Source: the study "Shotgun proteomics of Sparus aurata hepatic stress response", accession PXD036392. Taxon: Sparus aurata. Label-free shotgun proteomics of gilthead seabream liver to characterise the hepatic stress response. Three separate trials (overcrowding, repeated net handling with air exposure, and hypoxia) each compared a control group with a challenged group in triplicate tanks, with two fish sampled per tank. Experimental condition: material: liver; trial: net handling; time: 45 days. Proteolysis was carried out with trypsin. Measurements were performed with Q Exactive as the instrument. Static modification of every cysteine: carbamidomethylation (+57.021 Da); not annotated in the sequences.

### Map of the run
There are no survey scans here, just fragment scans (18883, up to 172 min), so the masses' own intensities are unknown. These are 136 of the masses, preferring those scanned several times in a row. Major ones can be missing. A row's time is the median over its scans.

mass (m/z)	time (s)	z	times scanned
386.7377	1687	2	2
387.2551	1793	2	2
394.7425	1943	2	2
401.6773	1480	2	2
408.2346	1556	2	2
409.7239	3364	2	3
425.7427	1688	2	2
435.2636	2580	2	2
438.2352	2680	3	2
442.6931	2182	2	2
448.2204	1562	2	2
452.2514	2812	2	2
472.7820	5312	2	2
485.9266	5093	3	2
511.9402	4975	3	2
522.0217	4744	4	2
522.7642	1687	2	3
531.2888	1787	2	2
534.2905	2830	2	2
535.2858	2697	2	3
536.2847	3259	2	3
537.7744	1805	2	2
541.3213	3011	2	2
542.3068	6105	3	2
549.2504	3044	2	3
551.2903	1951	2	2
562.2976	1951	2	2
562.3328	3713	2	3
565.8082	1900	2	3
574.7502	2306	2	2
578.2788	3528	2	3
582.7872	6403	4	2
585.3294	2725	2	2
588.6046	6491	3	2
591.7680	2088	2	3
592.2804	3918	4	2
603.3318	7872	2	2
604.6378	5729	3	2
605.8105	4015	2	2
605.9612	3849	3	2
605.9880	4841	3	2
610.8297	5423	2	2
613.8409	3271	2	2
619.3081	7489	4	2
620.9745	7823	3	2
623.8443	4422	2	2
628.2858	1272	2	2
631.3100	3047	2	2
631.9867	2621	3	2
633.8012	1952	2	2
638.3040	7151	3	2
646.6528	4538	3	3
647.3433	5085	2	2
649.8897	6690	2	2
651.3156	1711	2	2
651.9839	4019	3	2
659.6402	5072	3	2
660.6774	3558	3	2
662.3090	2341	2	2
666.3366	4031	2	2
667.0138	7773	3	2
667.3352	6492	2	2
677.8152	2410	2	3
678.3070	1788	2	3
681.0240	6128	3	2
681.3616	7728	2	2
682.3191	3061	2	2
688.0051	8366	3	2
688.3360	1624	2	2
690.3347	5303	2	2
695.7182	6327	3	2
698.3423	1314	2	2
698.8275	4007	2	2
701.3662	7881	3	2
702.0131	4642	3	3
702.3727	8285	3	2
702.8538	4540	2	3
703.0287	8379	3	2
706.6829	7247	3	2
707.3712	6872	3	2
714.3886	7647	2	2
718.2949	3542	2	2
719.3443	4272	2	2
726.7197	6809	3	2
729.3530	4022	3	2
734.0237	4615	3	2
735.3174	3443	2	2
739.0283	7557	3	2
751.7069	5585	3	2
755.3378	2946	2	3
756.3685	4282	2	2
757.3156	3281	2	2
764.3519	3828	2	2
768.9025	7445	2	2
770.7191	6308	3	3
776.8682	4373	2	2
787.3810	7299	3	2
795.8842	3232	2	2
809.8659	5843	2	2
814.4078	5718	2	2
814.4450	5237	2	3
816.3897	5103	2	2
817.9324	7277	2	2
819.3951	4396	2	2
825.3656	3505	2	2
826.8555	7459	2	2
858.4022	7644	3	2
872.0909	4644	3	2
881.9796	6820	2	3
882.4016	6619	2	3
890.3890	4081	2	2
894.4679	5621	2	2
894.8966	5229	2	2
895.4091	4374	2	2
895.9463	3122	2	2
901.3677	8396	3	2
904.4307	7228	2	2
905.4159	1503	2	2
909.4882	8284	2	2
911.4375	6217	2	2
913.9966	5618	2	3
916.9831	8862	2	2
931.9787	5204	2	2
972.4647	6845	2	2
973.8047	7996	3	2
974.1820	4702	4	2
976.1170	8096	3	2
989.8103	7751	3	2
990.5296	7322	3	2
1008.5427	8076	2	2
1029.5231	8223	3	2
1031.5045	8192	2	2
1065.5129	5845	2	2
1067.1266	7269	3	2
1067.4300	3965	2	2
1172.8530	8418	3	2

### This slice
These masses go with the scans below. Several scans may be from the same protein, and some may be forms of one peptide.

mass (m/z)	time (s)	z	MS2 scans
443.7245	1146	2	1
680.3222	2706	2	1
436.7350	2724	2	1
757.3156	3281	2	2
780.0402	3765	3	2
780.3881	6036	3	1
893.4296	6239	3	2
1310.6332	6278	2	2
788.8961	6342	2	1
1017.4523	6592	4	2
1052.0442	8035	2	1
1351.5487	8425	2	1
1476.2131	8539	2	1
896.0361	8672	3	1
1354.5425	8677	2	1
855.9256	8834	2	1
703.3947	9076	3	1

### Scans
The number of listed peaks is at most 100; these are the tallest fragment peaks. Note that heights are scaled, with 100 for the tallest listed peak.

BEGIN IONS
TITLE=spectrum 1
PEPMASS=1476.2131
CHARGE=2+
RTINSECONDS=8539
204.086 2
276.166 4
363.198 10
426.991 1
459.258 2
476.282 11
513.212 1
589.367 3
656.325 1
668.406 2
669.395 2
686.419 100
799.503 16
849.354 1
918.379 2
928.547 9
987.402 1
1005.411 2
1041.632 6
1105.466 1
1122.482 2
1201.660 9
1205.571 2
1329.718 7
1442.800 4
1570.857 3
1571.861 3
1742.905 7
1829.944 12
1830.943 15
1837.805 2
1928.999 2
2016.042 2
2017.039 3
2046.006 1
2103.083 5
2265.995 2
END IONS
Ranked matches:
#1 VSGWGNTM[Oxidation]SSVSGDQLQCLEIPILSTR, 0.98
Protein: trypsin (LOC115566653, A0A671WLF8)
Peak assignments: y6 = 686.419, y7 = 799.503, y16 isotope = 1830.943, y16 = 1829.944, y4 = 476.282, y3 = 363.198, y8 = 928.547, y10 = 1201.660, y15 = 1742.905, y11 = 1329.718, y9 = 1041.632, y19 = 2103.083, y12 = 1442.800, y2 = 276.166, y13 isotope = 1571.861, y13 = 1570.857, y18 isotope = 2017.039, y5 = 589.367, b10-H2O = 1005.411, b9-H2O = 918.379, y6-NH3 = 669.395, y17 = 1928.999, b11 = 1122.482, b21 = 2265.995, y4-NH3 = 459.258, y6-H2O = 668.406, y18 = 2016.042, b8 = 849.354, b11-NH3 = 1105.466

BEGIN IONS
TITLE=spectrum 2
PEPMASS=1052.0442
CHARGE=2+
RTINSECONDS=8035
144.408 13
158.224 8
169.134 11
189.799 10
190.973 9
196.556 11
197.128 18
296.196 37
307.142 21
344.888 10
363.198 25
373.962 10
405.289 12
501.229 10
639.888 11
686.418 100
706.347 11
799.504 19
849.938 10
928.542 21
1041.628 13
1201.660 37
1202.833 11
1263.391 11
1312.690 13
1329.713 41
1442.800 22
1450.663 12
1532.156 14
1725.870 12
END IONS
Against scan 1, this peptide measures about 848.34 Da lighter. Recurring here: scan 1's y3, y6, y7, y8, y9, y10, y11 and y12.
Ranked matches:
#1 SSVSGDQLQCLEIPILSTR, 0.90
Protein: trypsin (LOC115566653, A0A671WLF8)
Peak assignments: y6 = 686.418, y11 = 1329.713, y10 = 1201.660, y3 = 363.198, y12 = 1442.800, y8 = 928.542, y7 = 799.504, y9 = 1041.628, y11-NH3 = 1312.690, y15-NH3 = 1725.870

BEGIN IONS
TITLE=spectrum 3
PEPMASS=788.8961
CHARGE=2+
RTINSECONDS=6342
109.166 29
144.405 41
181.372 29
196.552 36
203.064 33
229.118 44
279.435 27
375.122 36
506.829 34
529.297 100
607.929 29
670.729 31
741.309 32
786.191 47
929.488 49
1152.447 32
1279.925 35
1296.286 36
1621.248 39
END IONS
Ranked matches:
#1 VENSAFTALDPLGDK, 0.60
Protein: DAB adaptor protein 2 (DAB2, A0A671XHX1), if the peptide is right
Peak assignments: y5 = 529.297, y9 = 929.488, b2 = 229.118

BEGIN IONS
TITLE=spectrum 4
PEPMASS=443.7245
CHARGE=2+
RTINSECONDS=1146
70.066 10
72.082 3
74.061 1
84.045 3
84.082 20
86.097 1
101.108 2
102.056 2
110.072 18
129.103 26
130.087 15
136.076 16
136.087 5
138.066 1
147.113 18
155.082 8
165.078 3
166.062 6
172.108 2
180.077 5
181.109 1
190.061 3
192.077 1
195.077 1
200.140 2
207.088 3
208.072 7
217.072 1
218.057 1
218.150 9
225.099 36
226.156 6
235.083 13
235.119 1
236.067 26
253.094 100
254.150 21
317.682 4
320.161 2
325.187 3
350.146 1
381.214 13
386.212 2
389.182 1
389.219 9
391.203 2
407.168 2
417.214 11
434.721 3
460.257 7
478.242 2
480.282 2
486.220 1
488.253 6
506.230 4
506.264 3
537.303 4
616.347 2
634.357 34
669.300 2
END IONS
Ranked matches:
#1 DHPGVYAK, 0.99
Protein: trypsin (LOC115566653, A0A671WLF8)
Peak assignments: b2 = 253.094, a2 = 225.099, y6 = 634.357, y1-H2O = 129.103, internal-PGV = 254.150, imm. K-NH3 = 84.082, y1 = 147.113, imm. H = 110.072, imm. Y = 136.076, y1-NH3 = 130.087, y3 = 381.214, b2-H2O = 235.083, internal-PGVY = 417.214, imm. P = 70.066, y2 = 218.150, internal-PG = 155.082, internal-PGVYA = 488.253, y5 = 537.303, y6++ = 317.682, imm. V = 72.082, prec-H2O++ = 434.721, internal-GVY = 320.161, b4 = 407.168, b6 = 669.300, y2-H2O = 200.140, y7++ = 386.212, y4 = 480.282, imm. K = 101.108, internal-HP = 235.119, b3 = 350.146

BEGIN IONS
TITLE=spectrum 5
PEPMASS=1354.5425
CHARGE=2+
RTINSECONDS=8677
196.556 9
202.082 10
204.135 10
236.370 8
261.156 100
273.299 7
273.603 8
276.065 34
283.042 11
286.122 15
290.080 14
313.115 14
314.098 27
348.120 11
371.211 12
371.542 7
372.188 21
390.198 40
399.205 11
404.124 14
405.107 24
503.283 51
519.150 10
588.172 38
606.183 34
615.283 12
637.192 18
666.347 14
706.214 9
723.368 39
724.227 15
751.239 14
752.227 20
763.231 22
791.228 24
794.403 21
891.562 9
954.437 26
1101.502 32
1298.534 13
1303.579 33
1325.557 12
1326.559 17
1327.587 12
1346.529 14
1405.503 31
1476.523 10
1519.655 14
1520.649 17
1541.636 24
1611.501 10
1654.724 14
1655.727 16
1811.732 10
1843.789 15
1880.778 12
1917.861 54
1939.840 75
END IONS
Ranked matches:
#1 DCENSYPGMITDAMFCAGYLEGGK and a sodium ion in place of a proton (+21.982 Da), position not fixed by the fragments, 0.90
Protein: trypsin (LOC115566653, A0A671WLF8)
Peak assignments: y3 = 261.156, y18 = 1939.840, y5 = 503.283, y4 = 390.198, y7 = 723.368, b5-H2O = 588.172, b5 = 606.183, b2 = 276.065, y12 = 1303.579, y10 = 1101.502, b12 = 1405.503, y9 = 954.437, y14 = 1541.636, b3 = 405.107, y8 = 794.403, y4-H2O = 372.188, b6-NH3 = 752.227, y15 isotope = 1655.727, internal-PGM = 286.122, internal-CE = 290.080, b6-H2O = 751.239, y15 = 1654.724, internal-CEN = 404.124, y6 = 666.347, internal-PGMI = 399.205, y2 = 204.135, internal-NS = 202.082, b4 = 519.150

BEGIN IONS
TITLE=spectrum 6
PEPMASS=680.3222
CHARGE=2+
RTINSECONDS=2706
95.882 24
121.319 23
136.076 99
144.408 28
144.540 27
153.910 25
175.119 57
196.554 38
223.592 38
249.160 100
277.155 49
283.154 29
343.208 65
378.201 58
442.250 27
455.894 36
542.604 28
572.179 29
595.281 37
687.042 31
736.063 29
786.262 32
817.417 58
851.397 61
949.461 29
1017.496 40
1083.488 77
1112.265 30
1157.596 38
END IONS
Ranked matches:
#1 YITMQQEYQR, 0.99
Protein: Si:ch211-255i20.3 (si:ch211-255i20.3, A0A671Y344)
Peak assignments: a2 = 249.160, imm. Y = 136.076, y8 = 1083.488, y6 = 851.397, b3 = 378.201, y1 = 175.119, b2 = 277.155, y4 = 595.281

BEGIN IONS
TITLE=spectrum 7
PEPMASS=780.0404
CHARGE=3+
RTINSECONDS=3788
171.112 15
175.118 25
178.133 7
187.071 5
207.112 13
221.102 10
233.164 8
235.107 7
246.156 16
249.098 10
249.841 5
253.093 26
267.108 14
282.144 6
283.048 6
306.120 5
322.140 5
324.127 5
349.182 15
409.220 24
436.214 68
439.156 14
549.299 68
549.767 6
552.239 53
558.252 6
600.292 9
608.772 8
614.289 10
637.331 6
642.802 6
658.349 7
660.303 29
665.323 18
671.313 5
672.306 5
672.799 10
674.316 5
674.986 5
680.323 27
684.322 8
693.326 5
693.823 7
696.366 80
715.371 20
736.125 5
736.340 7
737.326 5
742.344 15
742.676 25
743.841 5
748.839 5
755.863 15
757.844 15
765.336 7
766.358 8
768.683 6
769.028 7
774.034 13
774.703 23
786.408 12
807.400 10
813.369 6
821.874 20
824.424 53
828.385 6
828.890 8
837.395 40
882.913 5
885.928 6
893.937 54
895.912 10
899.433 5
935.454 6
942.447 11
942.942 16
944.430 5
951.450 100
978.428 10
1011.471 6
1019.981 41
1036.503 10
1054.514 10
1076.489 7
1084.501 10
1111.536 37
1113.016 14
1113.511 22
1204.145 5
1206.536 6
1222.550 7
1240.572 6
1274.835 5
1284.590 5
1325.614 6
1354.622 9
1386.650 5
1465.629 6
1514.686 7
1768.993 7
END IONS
Ranked matches:
#1 LGEHDIYRNEGTEQFISSSR, 0.99
Protein: trypsin (LOC115566653, A0A671WLF8)
Peak assignments: y16++ = 951.450, y6 = 696.366, y4 = 436.214, y5 = 549.299, y15++ = 893.937, y7 = 824.424, b5 = 552.239, y17++ = 1019.981, y14++ = 837.395, y10 = 1111.536, y17+++ = 680.323, internal-HD = 253.093, y19+++ isotope = 742.676, y1 = 175.118, y19++ isotope = 1113.511, b14++ = 821.874, b6 = 665.323, b16-H2O++ = 942.942, y3 = 349.182, y19+++ = 742.344, y13++ = 755.863, b13++ = 757.844, b2 = 171.112, y19++ = 1113.016, internal-EH = 267.108, internal-GEHD = 439.156, prec-H2O+++ = 774.034, y16-H2O++ = 942.447, y18++ = 1084.501, y9-H2O = 1036.503, y7-NH3 = 807.400, b10++ = 614.289, y9 = 1054.514, internal-EH-H2O = 249.098, y12 = 1354.622, b12-H2O++ = 684.322, y14-NH3++ = 828.890, b13 = 1514.686, b12++ isotope = 693.823, y8-H2O = 935.454, y11 = 1240.572, b7 = 828.385, y17-NH3++ = 1011.471, b3-H2O = 282.144, a6 = 637.331, b11++ = 642.802, b9++ = 549.767, internal-GEH-H2O = 306.120, b13-H2O++ = 748.839, internal-GE = 187.071, b12++ = 693.326, b11 = 1284.590, internal-GEH = 324.127

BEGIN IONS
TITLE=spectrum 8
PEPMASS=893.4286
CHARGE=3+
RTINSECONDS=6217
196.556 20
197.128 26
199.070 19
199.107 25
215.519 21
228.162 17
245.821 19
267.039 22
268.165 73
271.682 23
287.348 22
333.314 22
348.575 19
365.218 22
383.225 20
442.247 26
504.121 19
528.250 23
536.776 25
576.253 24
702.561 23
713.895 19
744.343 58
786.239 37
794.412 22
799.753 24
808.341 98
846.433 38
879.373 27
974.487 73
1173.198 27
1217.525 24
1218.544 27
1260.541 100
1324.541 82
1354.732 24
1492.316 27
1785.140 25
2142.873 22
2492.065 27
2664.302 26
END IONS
Ranked matches:
#1 PATLNSYVQPVALPTSCAPAGTM[Oxidation]CR, 0.70
#2 PATLNSYVQPVALPTSCAP[Oxidation]AGTMCR, 0.15
The site of the modification is ambiguous.
Protein: trypsin (LOC115566653, A0A671WLF8)
Peak assignments under the best match: y12-CH4SO = 1260.541, y7 = 808.341, y12 = 1324.541, internal-PVA = 268.165, b9 = 974.487, y7-CH4SO = 744.343, b8 = 846.433, y8 = 879.373, y5-CH4SO = 576.253, b13 = 1354.732, b4-H2O = 365.218, b4 = 383.225

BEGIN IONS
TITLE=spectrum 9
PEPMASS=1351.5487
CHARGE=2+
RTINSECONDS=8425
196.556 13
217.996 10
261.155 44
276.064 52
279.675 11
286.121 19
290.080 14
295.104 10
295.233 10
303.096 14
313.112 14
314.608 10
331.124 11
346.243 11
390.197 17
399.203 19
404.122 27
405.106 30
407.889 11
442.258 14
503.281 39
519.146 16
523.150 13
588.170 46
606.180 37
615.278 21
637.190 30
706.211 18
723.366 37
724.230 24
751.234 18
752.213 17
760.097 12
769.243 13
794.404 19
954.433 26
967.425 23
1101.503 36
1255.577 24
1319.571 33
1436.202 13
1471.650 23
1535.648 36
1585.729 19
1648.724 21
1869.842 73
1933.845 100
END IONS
Compared with scan 5, the neutral mass is about 5.99 Da lighter. Recurring here: that scan's b5, y3, y4, y5, y7, y8, y9 and y10. Shifted by that mass: scan 5's y14 to 1535.648, y15 to 1648.724, y18 to 1933.845.
Ranked matches:
#1 DCENSYPGMITDAM[Oxidation]FCAGYLEGGK, 0.99
Protein: trypsin (LOC115566653, A0A671WLF8)
Peak assignments: y18 = 1933.845, y18-CH4SO = 1869.842, b2 = 276.064, b5-H2O = 588.170, y3 = 261.155, y5 = 503.281, y7 = 723.366, b5 = 606.180, y14 = 1535.648, y10 = 1101.503, y12 = 1319.571, b3 = 405.106, internal-CEN = 404.122, y9 = 954.433, y12-CH4SO = 1255.577, y18++ = 967.425, y14-CH4SO = 1471.650, internal-PGMITD = 615.278, y15 = 1648.724, y8 = 794.404, internal-PGM = 286.121, internal-PGMI = 399.203, b6-H2O = 751.234, b6-NH3 = 752.213, y4 = 390.197, b4 = 519.146, internal-ENS-H2O = 313.112, internal-CE = 290.080, b6 = 769.243, internal-ENS = 331.124

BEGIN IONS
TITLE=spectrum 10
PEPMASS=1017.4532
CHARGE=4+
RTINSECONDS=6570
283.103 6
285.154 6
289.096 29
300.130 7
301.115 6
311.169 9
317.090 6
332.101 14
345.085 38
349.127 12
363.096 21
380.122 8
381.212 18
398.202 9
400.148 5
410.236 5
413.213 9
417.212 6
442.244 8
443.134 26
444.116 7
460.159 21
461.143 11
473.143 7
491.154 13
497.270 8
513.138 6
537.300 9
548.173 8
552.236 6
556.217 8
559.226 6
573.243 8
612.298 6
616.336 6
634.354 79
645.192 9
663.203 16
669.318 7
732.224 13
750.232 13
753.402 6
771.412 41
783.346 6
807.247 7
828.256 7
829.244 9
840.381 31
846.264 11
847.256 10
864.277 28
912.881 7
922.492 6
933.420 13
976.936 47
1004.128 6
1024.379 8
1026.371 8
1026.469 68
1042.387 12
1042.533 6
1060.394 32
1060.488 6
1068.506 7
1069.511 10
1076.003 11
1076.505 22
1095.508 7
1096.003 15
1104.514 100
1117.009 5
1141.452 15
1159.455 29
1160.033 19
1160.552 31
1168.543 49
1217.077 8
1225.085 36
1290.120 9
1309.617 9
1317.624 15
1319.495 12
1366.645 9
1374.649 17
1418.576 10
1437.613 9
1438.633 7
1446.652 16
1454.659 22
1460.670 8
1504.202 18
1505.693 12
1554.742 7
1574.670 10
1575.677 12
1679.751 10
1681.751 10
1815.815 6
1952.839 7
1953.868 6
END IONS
Compared with scan 4, this peptide measures about 3180.35 Da heavier. Shared peaks include scan 4's y3, y5 and y6.
Ranked matches:
#1 DSCQGDSGGPVVCNGQLQGVVSWGYGCAERDHPGVYAK, 0.99
Protein: trypsin (LOC115566653, A0A671WLF8)
Peak assignments: y20++ = 1104.514, y6 = 634.354, y18++ = 1026.469, y21++ = 1168.543, y17++ = 976.936, y7 = 771.412, b3-H2O = 345.085, y22++ = 1225.085, b11 = 1060.394, y15++ = 840.381, internal-CQ = 289.096, b12 = 1159.455, b9 = 864.277, y19++ isotope = 1076.505, y26++ = 1454.659, b3 = 363.096, internal-CNGQ = 460.159, y21-NH3++ = 1160.033, y27++ = 1504.202, y3 = 381.212, y25++ = 1374.649, b6 = 663.203, y24++ = 1317.624, y20-NH3++ = 1096.003, b12-H2O = 1141.452, internal-CNG = 332.101, b7 = 750.232, y16++ = 933.420, b7-H2O = 732.224, b4 = 491.154, b11-H2O = 1042.387, b13 = 1319.495, internal-CQGD = 461.143, b9-H2O = 846.264, y19++ = 1076.003, y15 = 1679.751, b9-NH3 = 847.256, b6-H2O = 645.192, y5 = 537.300, internal-GGPV = 311.169, internal-NGQL = 413.213, b5 = 548.173, y20-H2O++ = 1095.508, y29+++ = 1068.506, b8 = 807.247, internal-NGQ = 300.130, b4-H2O = 473.143, internal-QGD = 301.115, y9 = 1042.533, internal-PGVY = 417.212, internal-QGV = 285.154

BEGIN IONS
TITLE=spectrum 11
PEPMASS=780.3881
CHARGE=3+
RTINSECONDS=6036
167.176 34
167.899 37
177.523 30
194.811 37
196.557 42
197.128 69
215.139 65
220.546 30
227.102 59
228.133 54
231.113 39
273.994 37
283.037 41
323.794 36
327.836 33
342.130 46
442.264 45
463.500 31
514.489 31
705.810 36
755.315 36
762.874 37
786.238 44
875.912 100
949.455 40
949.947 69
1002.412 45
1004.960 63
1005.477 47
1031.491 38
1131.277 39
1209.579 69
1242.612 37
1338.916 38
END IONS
Ranked matches:
#1 ITVQFPEDTVSDVTQNRFDK, 0.90
Protein: Inter-alpha-trypsin inhibitor heavy chain 2 (ITIH2, A0A671XUQ4)
Peak assignments: y15++ = 875.912, b2-H2O = 197.128, y10 = 1209.579, b2 = 215.139, y17-NH3++ = 1004.960, internal-PED = 342.130, b4 = 442.264, y16++ = 949.455, b9 = 1031.491, y13++ = 762.874

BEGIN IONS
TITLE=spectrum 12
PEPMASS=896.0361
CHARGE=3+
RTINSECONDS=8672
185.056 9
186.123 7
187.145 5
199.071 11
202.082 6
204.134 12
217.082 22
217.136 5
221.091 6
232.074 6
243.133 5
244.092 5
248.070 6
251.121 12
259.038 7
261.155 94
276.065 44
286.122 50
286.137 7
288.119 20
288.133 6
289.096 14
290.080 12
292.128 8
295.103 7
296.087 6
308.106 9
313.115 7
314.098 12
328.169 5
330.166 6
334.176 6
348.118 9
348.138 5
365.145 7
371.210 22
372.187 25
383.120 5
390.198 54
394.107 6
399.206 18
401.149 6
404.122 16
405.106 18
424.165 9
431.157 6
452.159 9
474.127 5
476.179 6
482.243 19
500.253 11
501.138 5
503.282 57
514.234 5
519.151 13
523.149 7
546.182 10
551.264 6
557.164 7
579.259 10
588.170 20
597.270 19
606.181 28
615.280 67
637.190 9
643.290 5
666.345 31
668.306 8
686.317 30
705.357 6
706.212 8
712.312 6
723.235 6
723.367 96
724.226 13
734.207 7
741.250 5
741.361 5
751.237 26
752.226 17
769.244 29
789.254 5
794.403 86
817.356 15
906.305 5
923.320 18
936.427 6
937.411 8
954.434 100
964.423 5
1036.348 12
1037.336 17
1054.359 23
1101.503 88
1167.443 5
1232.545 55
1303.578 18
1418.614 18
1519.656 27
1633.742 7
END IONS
Against scan 9, this peptide measures about 16.00 Da lighter. Recurring here: scan 9's b6, y3, y4, y5, y7, y8, y9 and y10. Shifted by that mass: that scan's y12 to 1303.578, y14 to 1519.656.
Ranked matches:
#1 DCENSYPGMITDAMFCAGYLEGGK, 0.99
Protein: trypsin (LOC115566653, A0A671WLF8)
Peak assignments: y9 = 954.434, y7 = 723.367, y3 = 261.155, y10 = 1101.503, y8 = 794.403, internal-PGMITD = 615.280, y5 = 503.282, y11 = 1232.545, y4 = 390.198, internal-PGM = 286.122, b2 = 276.065, y6 = 666.345, b6 = 769.244, b5 = 606.181, y14 = 1519.656, b6-H2O = 751.237, y4-H2O = 372.187, b9 = 1054.359, internal-TD = 217.082, internal-TDA = 288.119, b5-H2O = 588.170, b8 = 923.320, y13 = 1418.614, y12 = 1303.578, internal-PGMI = 399.206, b3 = 405.106, b6-NH3 = 752.226, b9-NH3 = 1037.336, internal-CEN = 404.122, internal-CAG = 289.096, b4 = 519.151, y2 = 204.134, internal-CE = 290.080, b9-H2O = 1036.348, internal-PGMIT = 500.253, internal-TD-H2O = 199.071, internal-CAGY = 452.159, internal-FC = 308.106, y9-NH3 = 937.411, internal-AGY = 292.128, y2-H2O = 186.123, internal-NSY = 365.145, y9-H2O = 936.427, internal-NS = 202.082, a2 = 248.070, internal-ITD = 330.166, y7-H2O = 705.357, internal-CA = 232.074, internal-GYL = 334.176, internal-GY = 221.091, internal-EN = 244.092, b4-H2O = 501.138, internal-LE = 243.133, b10 = 1167.443, a6 = 741.250, y12-H2O++ = 643.290

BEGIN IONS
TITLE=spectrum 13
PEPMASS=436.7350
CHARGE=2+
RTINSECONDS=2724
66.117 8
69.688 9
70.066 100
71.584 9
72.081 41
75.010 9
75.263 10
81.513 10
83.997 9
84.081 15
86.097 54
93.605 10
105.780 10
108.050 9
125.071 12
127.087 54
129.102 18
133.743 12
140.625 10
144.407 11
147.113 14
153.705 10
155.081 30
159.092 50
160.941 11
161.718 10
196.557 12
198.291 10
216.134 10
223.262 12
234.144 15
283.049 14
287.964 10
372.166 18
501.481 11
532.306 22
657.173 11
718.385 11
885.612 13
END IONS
Ranked matches:
#1 GPWGQLSK, 0.99
Protein: Cytochrome c oxidase subunit 4 (Cox4b, A0A0F6MX34)
Peak assignments: imm. P = 70.066, a2 = 127.087, imm. L/I = 86.097, imm. W = 159.092, b2 = 155.081, y5 = 532.306, internal-WGQ = 372.166, y1-H2O = 129.102, y2 = 234.144, imm. K-NH3 = 84.081, y1 = 147.113, y6 = 718.385, y2-H2O = 216.134

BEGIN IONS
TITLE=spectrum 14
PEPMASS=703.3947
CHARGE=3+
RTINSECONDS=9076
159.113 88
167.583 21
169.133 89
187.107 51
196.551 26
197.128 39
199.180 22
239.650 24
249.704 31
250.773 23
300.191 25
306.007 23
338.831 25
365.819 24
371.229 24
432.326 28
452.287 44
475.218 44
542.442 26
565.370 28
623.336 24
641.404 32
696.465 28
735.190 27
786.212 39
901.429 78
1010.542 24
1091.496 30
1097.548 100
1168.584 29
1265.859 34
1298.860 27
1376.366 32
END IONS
Ranked matches:
#1 SVILGLLMLAPVYDAYELK, 0.90
Protein: Annexin (ANXA4, A0A671WMU2)
Peak assignments: y9 = 1097.548, internal-PV-CO = 169.133, a2 = 159.113, y7 = 901.429, b2 = 187.107, b5-H2O = 452.287, internal-PVYD = 475.218, internal-PV = 197.128, y10 = 1168.584, b7 = 696.465, b6-H2O = 565.370, b3 = 300.191, y5 = 623.336, y3-H2O = 371.229

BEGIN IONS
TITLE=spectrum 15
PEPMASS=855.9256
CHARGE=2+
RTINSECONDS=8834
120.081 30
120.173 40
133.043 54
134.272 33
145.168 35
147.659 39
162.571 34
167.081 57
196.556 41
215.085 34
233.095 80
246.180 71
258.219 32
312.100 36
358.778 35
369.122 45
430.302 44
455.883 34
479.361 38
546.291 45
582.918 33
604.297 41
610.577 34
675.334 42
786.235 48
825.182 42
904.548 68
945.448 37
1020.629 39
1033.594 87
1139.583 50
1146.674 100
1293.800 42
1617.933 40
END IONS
Ranked matches:
#1 EMSGCLEDVFLAIVK, 0.90
Protein: Annexin (ANXA4, A0A671WMU2)
Peak assignments: y10 = 1146.674, y9 = 1033.594, a2 = 233.095, y2 = 246.180, y8 = 904.548, imm. C(cam) = 133.043, y4 = 430.302, imm. F = 120.081

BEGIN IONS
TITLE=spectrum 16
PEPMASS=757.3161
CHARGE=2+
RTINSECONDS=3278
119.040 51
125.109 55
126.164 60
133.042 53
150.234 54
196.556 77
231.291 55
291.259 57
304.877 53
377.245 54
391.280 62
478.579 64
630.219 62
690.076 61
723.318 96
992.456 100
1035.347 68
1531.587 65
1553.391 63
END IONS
Ranked matches:
#1 MTCEPTAPFSCGR, 0.60
Protein: Coagulation factor IX (f9b, A0A671VI56), if the peptide is right
Peak assignments: y9 = 992.456, y6 = 723.318, imm. C(cam) = 133.042

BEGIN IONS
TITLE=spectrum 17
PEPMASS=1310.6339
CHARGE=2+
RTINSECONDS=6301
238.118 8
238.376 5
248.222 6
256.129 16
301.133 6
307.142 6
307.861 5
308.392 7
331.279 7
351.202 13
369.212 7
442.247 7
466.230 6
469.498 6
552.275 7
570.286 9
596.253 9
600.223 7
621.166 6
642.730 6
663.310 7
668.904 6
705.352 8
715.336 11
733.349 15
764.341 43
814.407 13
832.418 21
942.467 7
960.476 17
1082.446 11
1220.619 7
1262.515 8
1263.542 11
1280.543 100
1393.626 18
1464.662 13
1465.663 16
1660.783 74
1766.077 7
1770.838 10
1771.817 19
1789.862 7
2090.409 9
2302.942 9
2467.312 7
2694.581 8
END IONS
Ranked matches:
#1 PASLNSYVQPVALPTSCAPAGTMCK, 0.99
Protein: a variant or close relative of trypsin (LOC115566653, A0A671WLF8)
Peak assignments: y12 = 1280.543, y16 = 1660.783, y7 = 764.341, b8 = 832.418, y17-NH3 = 1771.817, y13 = 1393.626, b9 = 960.476, b3 = 256.129, y14 isotope = 1465.663, b7 = 733.349, y14 = 1464.662, b4-H2O = 351.202, b8-H2O = 814.407, b7-H2O = 715.336, y10 = 1082.446, y17-H2O = 1770.838, b6 = 570.286, y5 = 596.253, b3-H2O = 238.118, a7 = 705.352, b9-H2O = 942.467, b4 = 369.212, b6-H2O = 552.275, b5-NH3 = 466.230, y2 = 307.142

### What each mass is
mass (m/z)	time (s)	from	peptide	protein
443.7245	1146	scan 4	DHPGVYAK	trypsin (A0A671WLF8)
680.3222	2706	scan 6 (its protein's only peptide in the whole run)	YITMQQEYQR	si:ch211-255i20.3 (rests on one peptide)
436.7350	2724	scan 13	GPWGQLSK	Cox4b
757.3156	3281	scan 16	MTCEPTAPFSCGR (uncertain)	f9b, if the peptide is right
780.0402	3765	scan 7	LGEHDIYRNEGTEQFISSSR	trypsin (A0A671WLF8)
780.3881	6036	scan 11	ITVQFPEDTVSDVTQNRFDK	ITIH2
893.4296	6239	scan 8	PATLNSYVQPVALPTSCAPAGTM[Oxidation]CR (site uncertain)	trypsin (A0A671WLF8)
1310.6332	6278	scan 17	PASLNSYVQPVALPTSCAPAGTMCK	a variant or close relative of trypsin (A0A671WLF8)
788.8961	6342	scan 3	VENSAFTALDPLGDK (uncertain)	DAB2, if the peptide is right
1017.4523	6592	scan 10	DSCQGDSGGPVVCNGQLQGVVSWGYGCAERDHPGVYAK	trypsin (A0A671WLF8)
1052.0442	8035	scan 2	SSVSGDQLQCLEIPILSTR	trypsin (A0A671WLF8)
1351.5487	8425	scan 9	DCENSYPGMITDAM[Oxidation]FCAGYLEGGK	trypsin (A0A671WLF8)
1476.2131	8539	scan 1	VSGWGNTM[Oxidation]SSVSGDQLQCLEIPILSTR	trypsin (A0A671WLF8)
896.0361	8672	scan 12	DCENSYPGMITDAMFCAGYLEGGK	trypsin (A0A671WLF8)
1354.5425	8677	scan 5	DCENSYPGMITDAMFCAGYLEGGK with a sodium ion in place of a proton (+21.982 Da); the site is not settled	trypsin (A0A671WLF8)
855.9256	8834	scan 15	EMSGCLEDVFLAIVK	ANXA4
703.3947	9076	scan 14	SVILGLLMLAPVYDAYELK	ANXA4

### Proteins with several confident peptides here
- Scans 1, 2, 4, 5, 7, 8, 9, 10, 12 and 17: 8 peptides of trypsin (LOC115566653, A0A671WLF8) or of its close relatives.
- Scans 14 and 15: 2 peptides of Annexin (ANXA4, A0A671WMU2). These scans cover residues 100-118 and 245-259 of its 336 residues.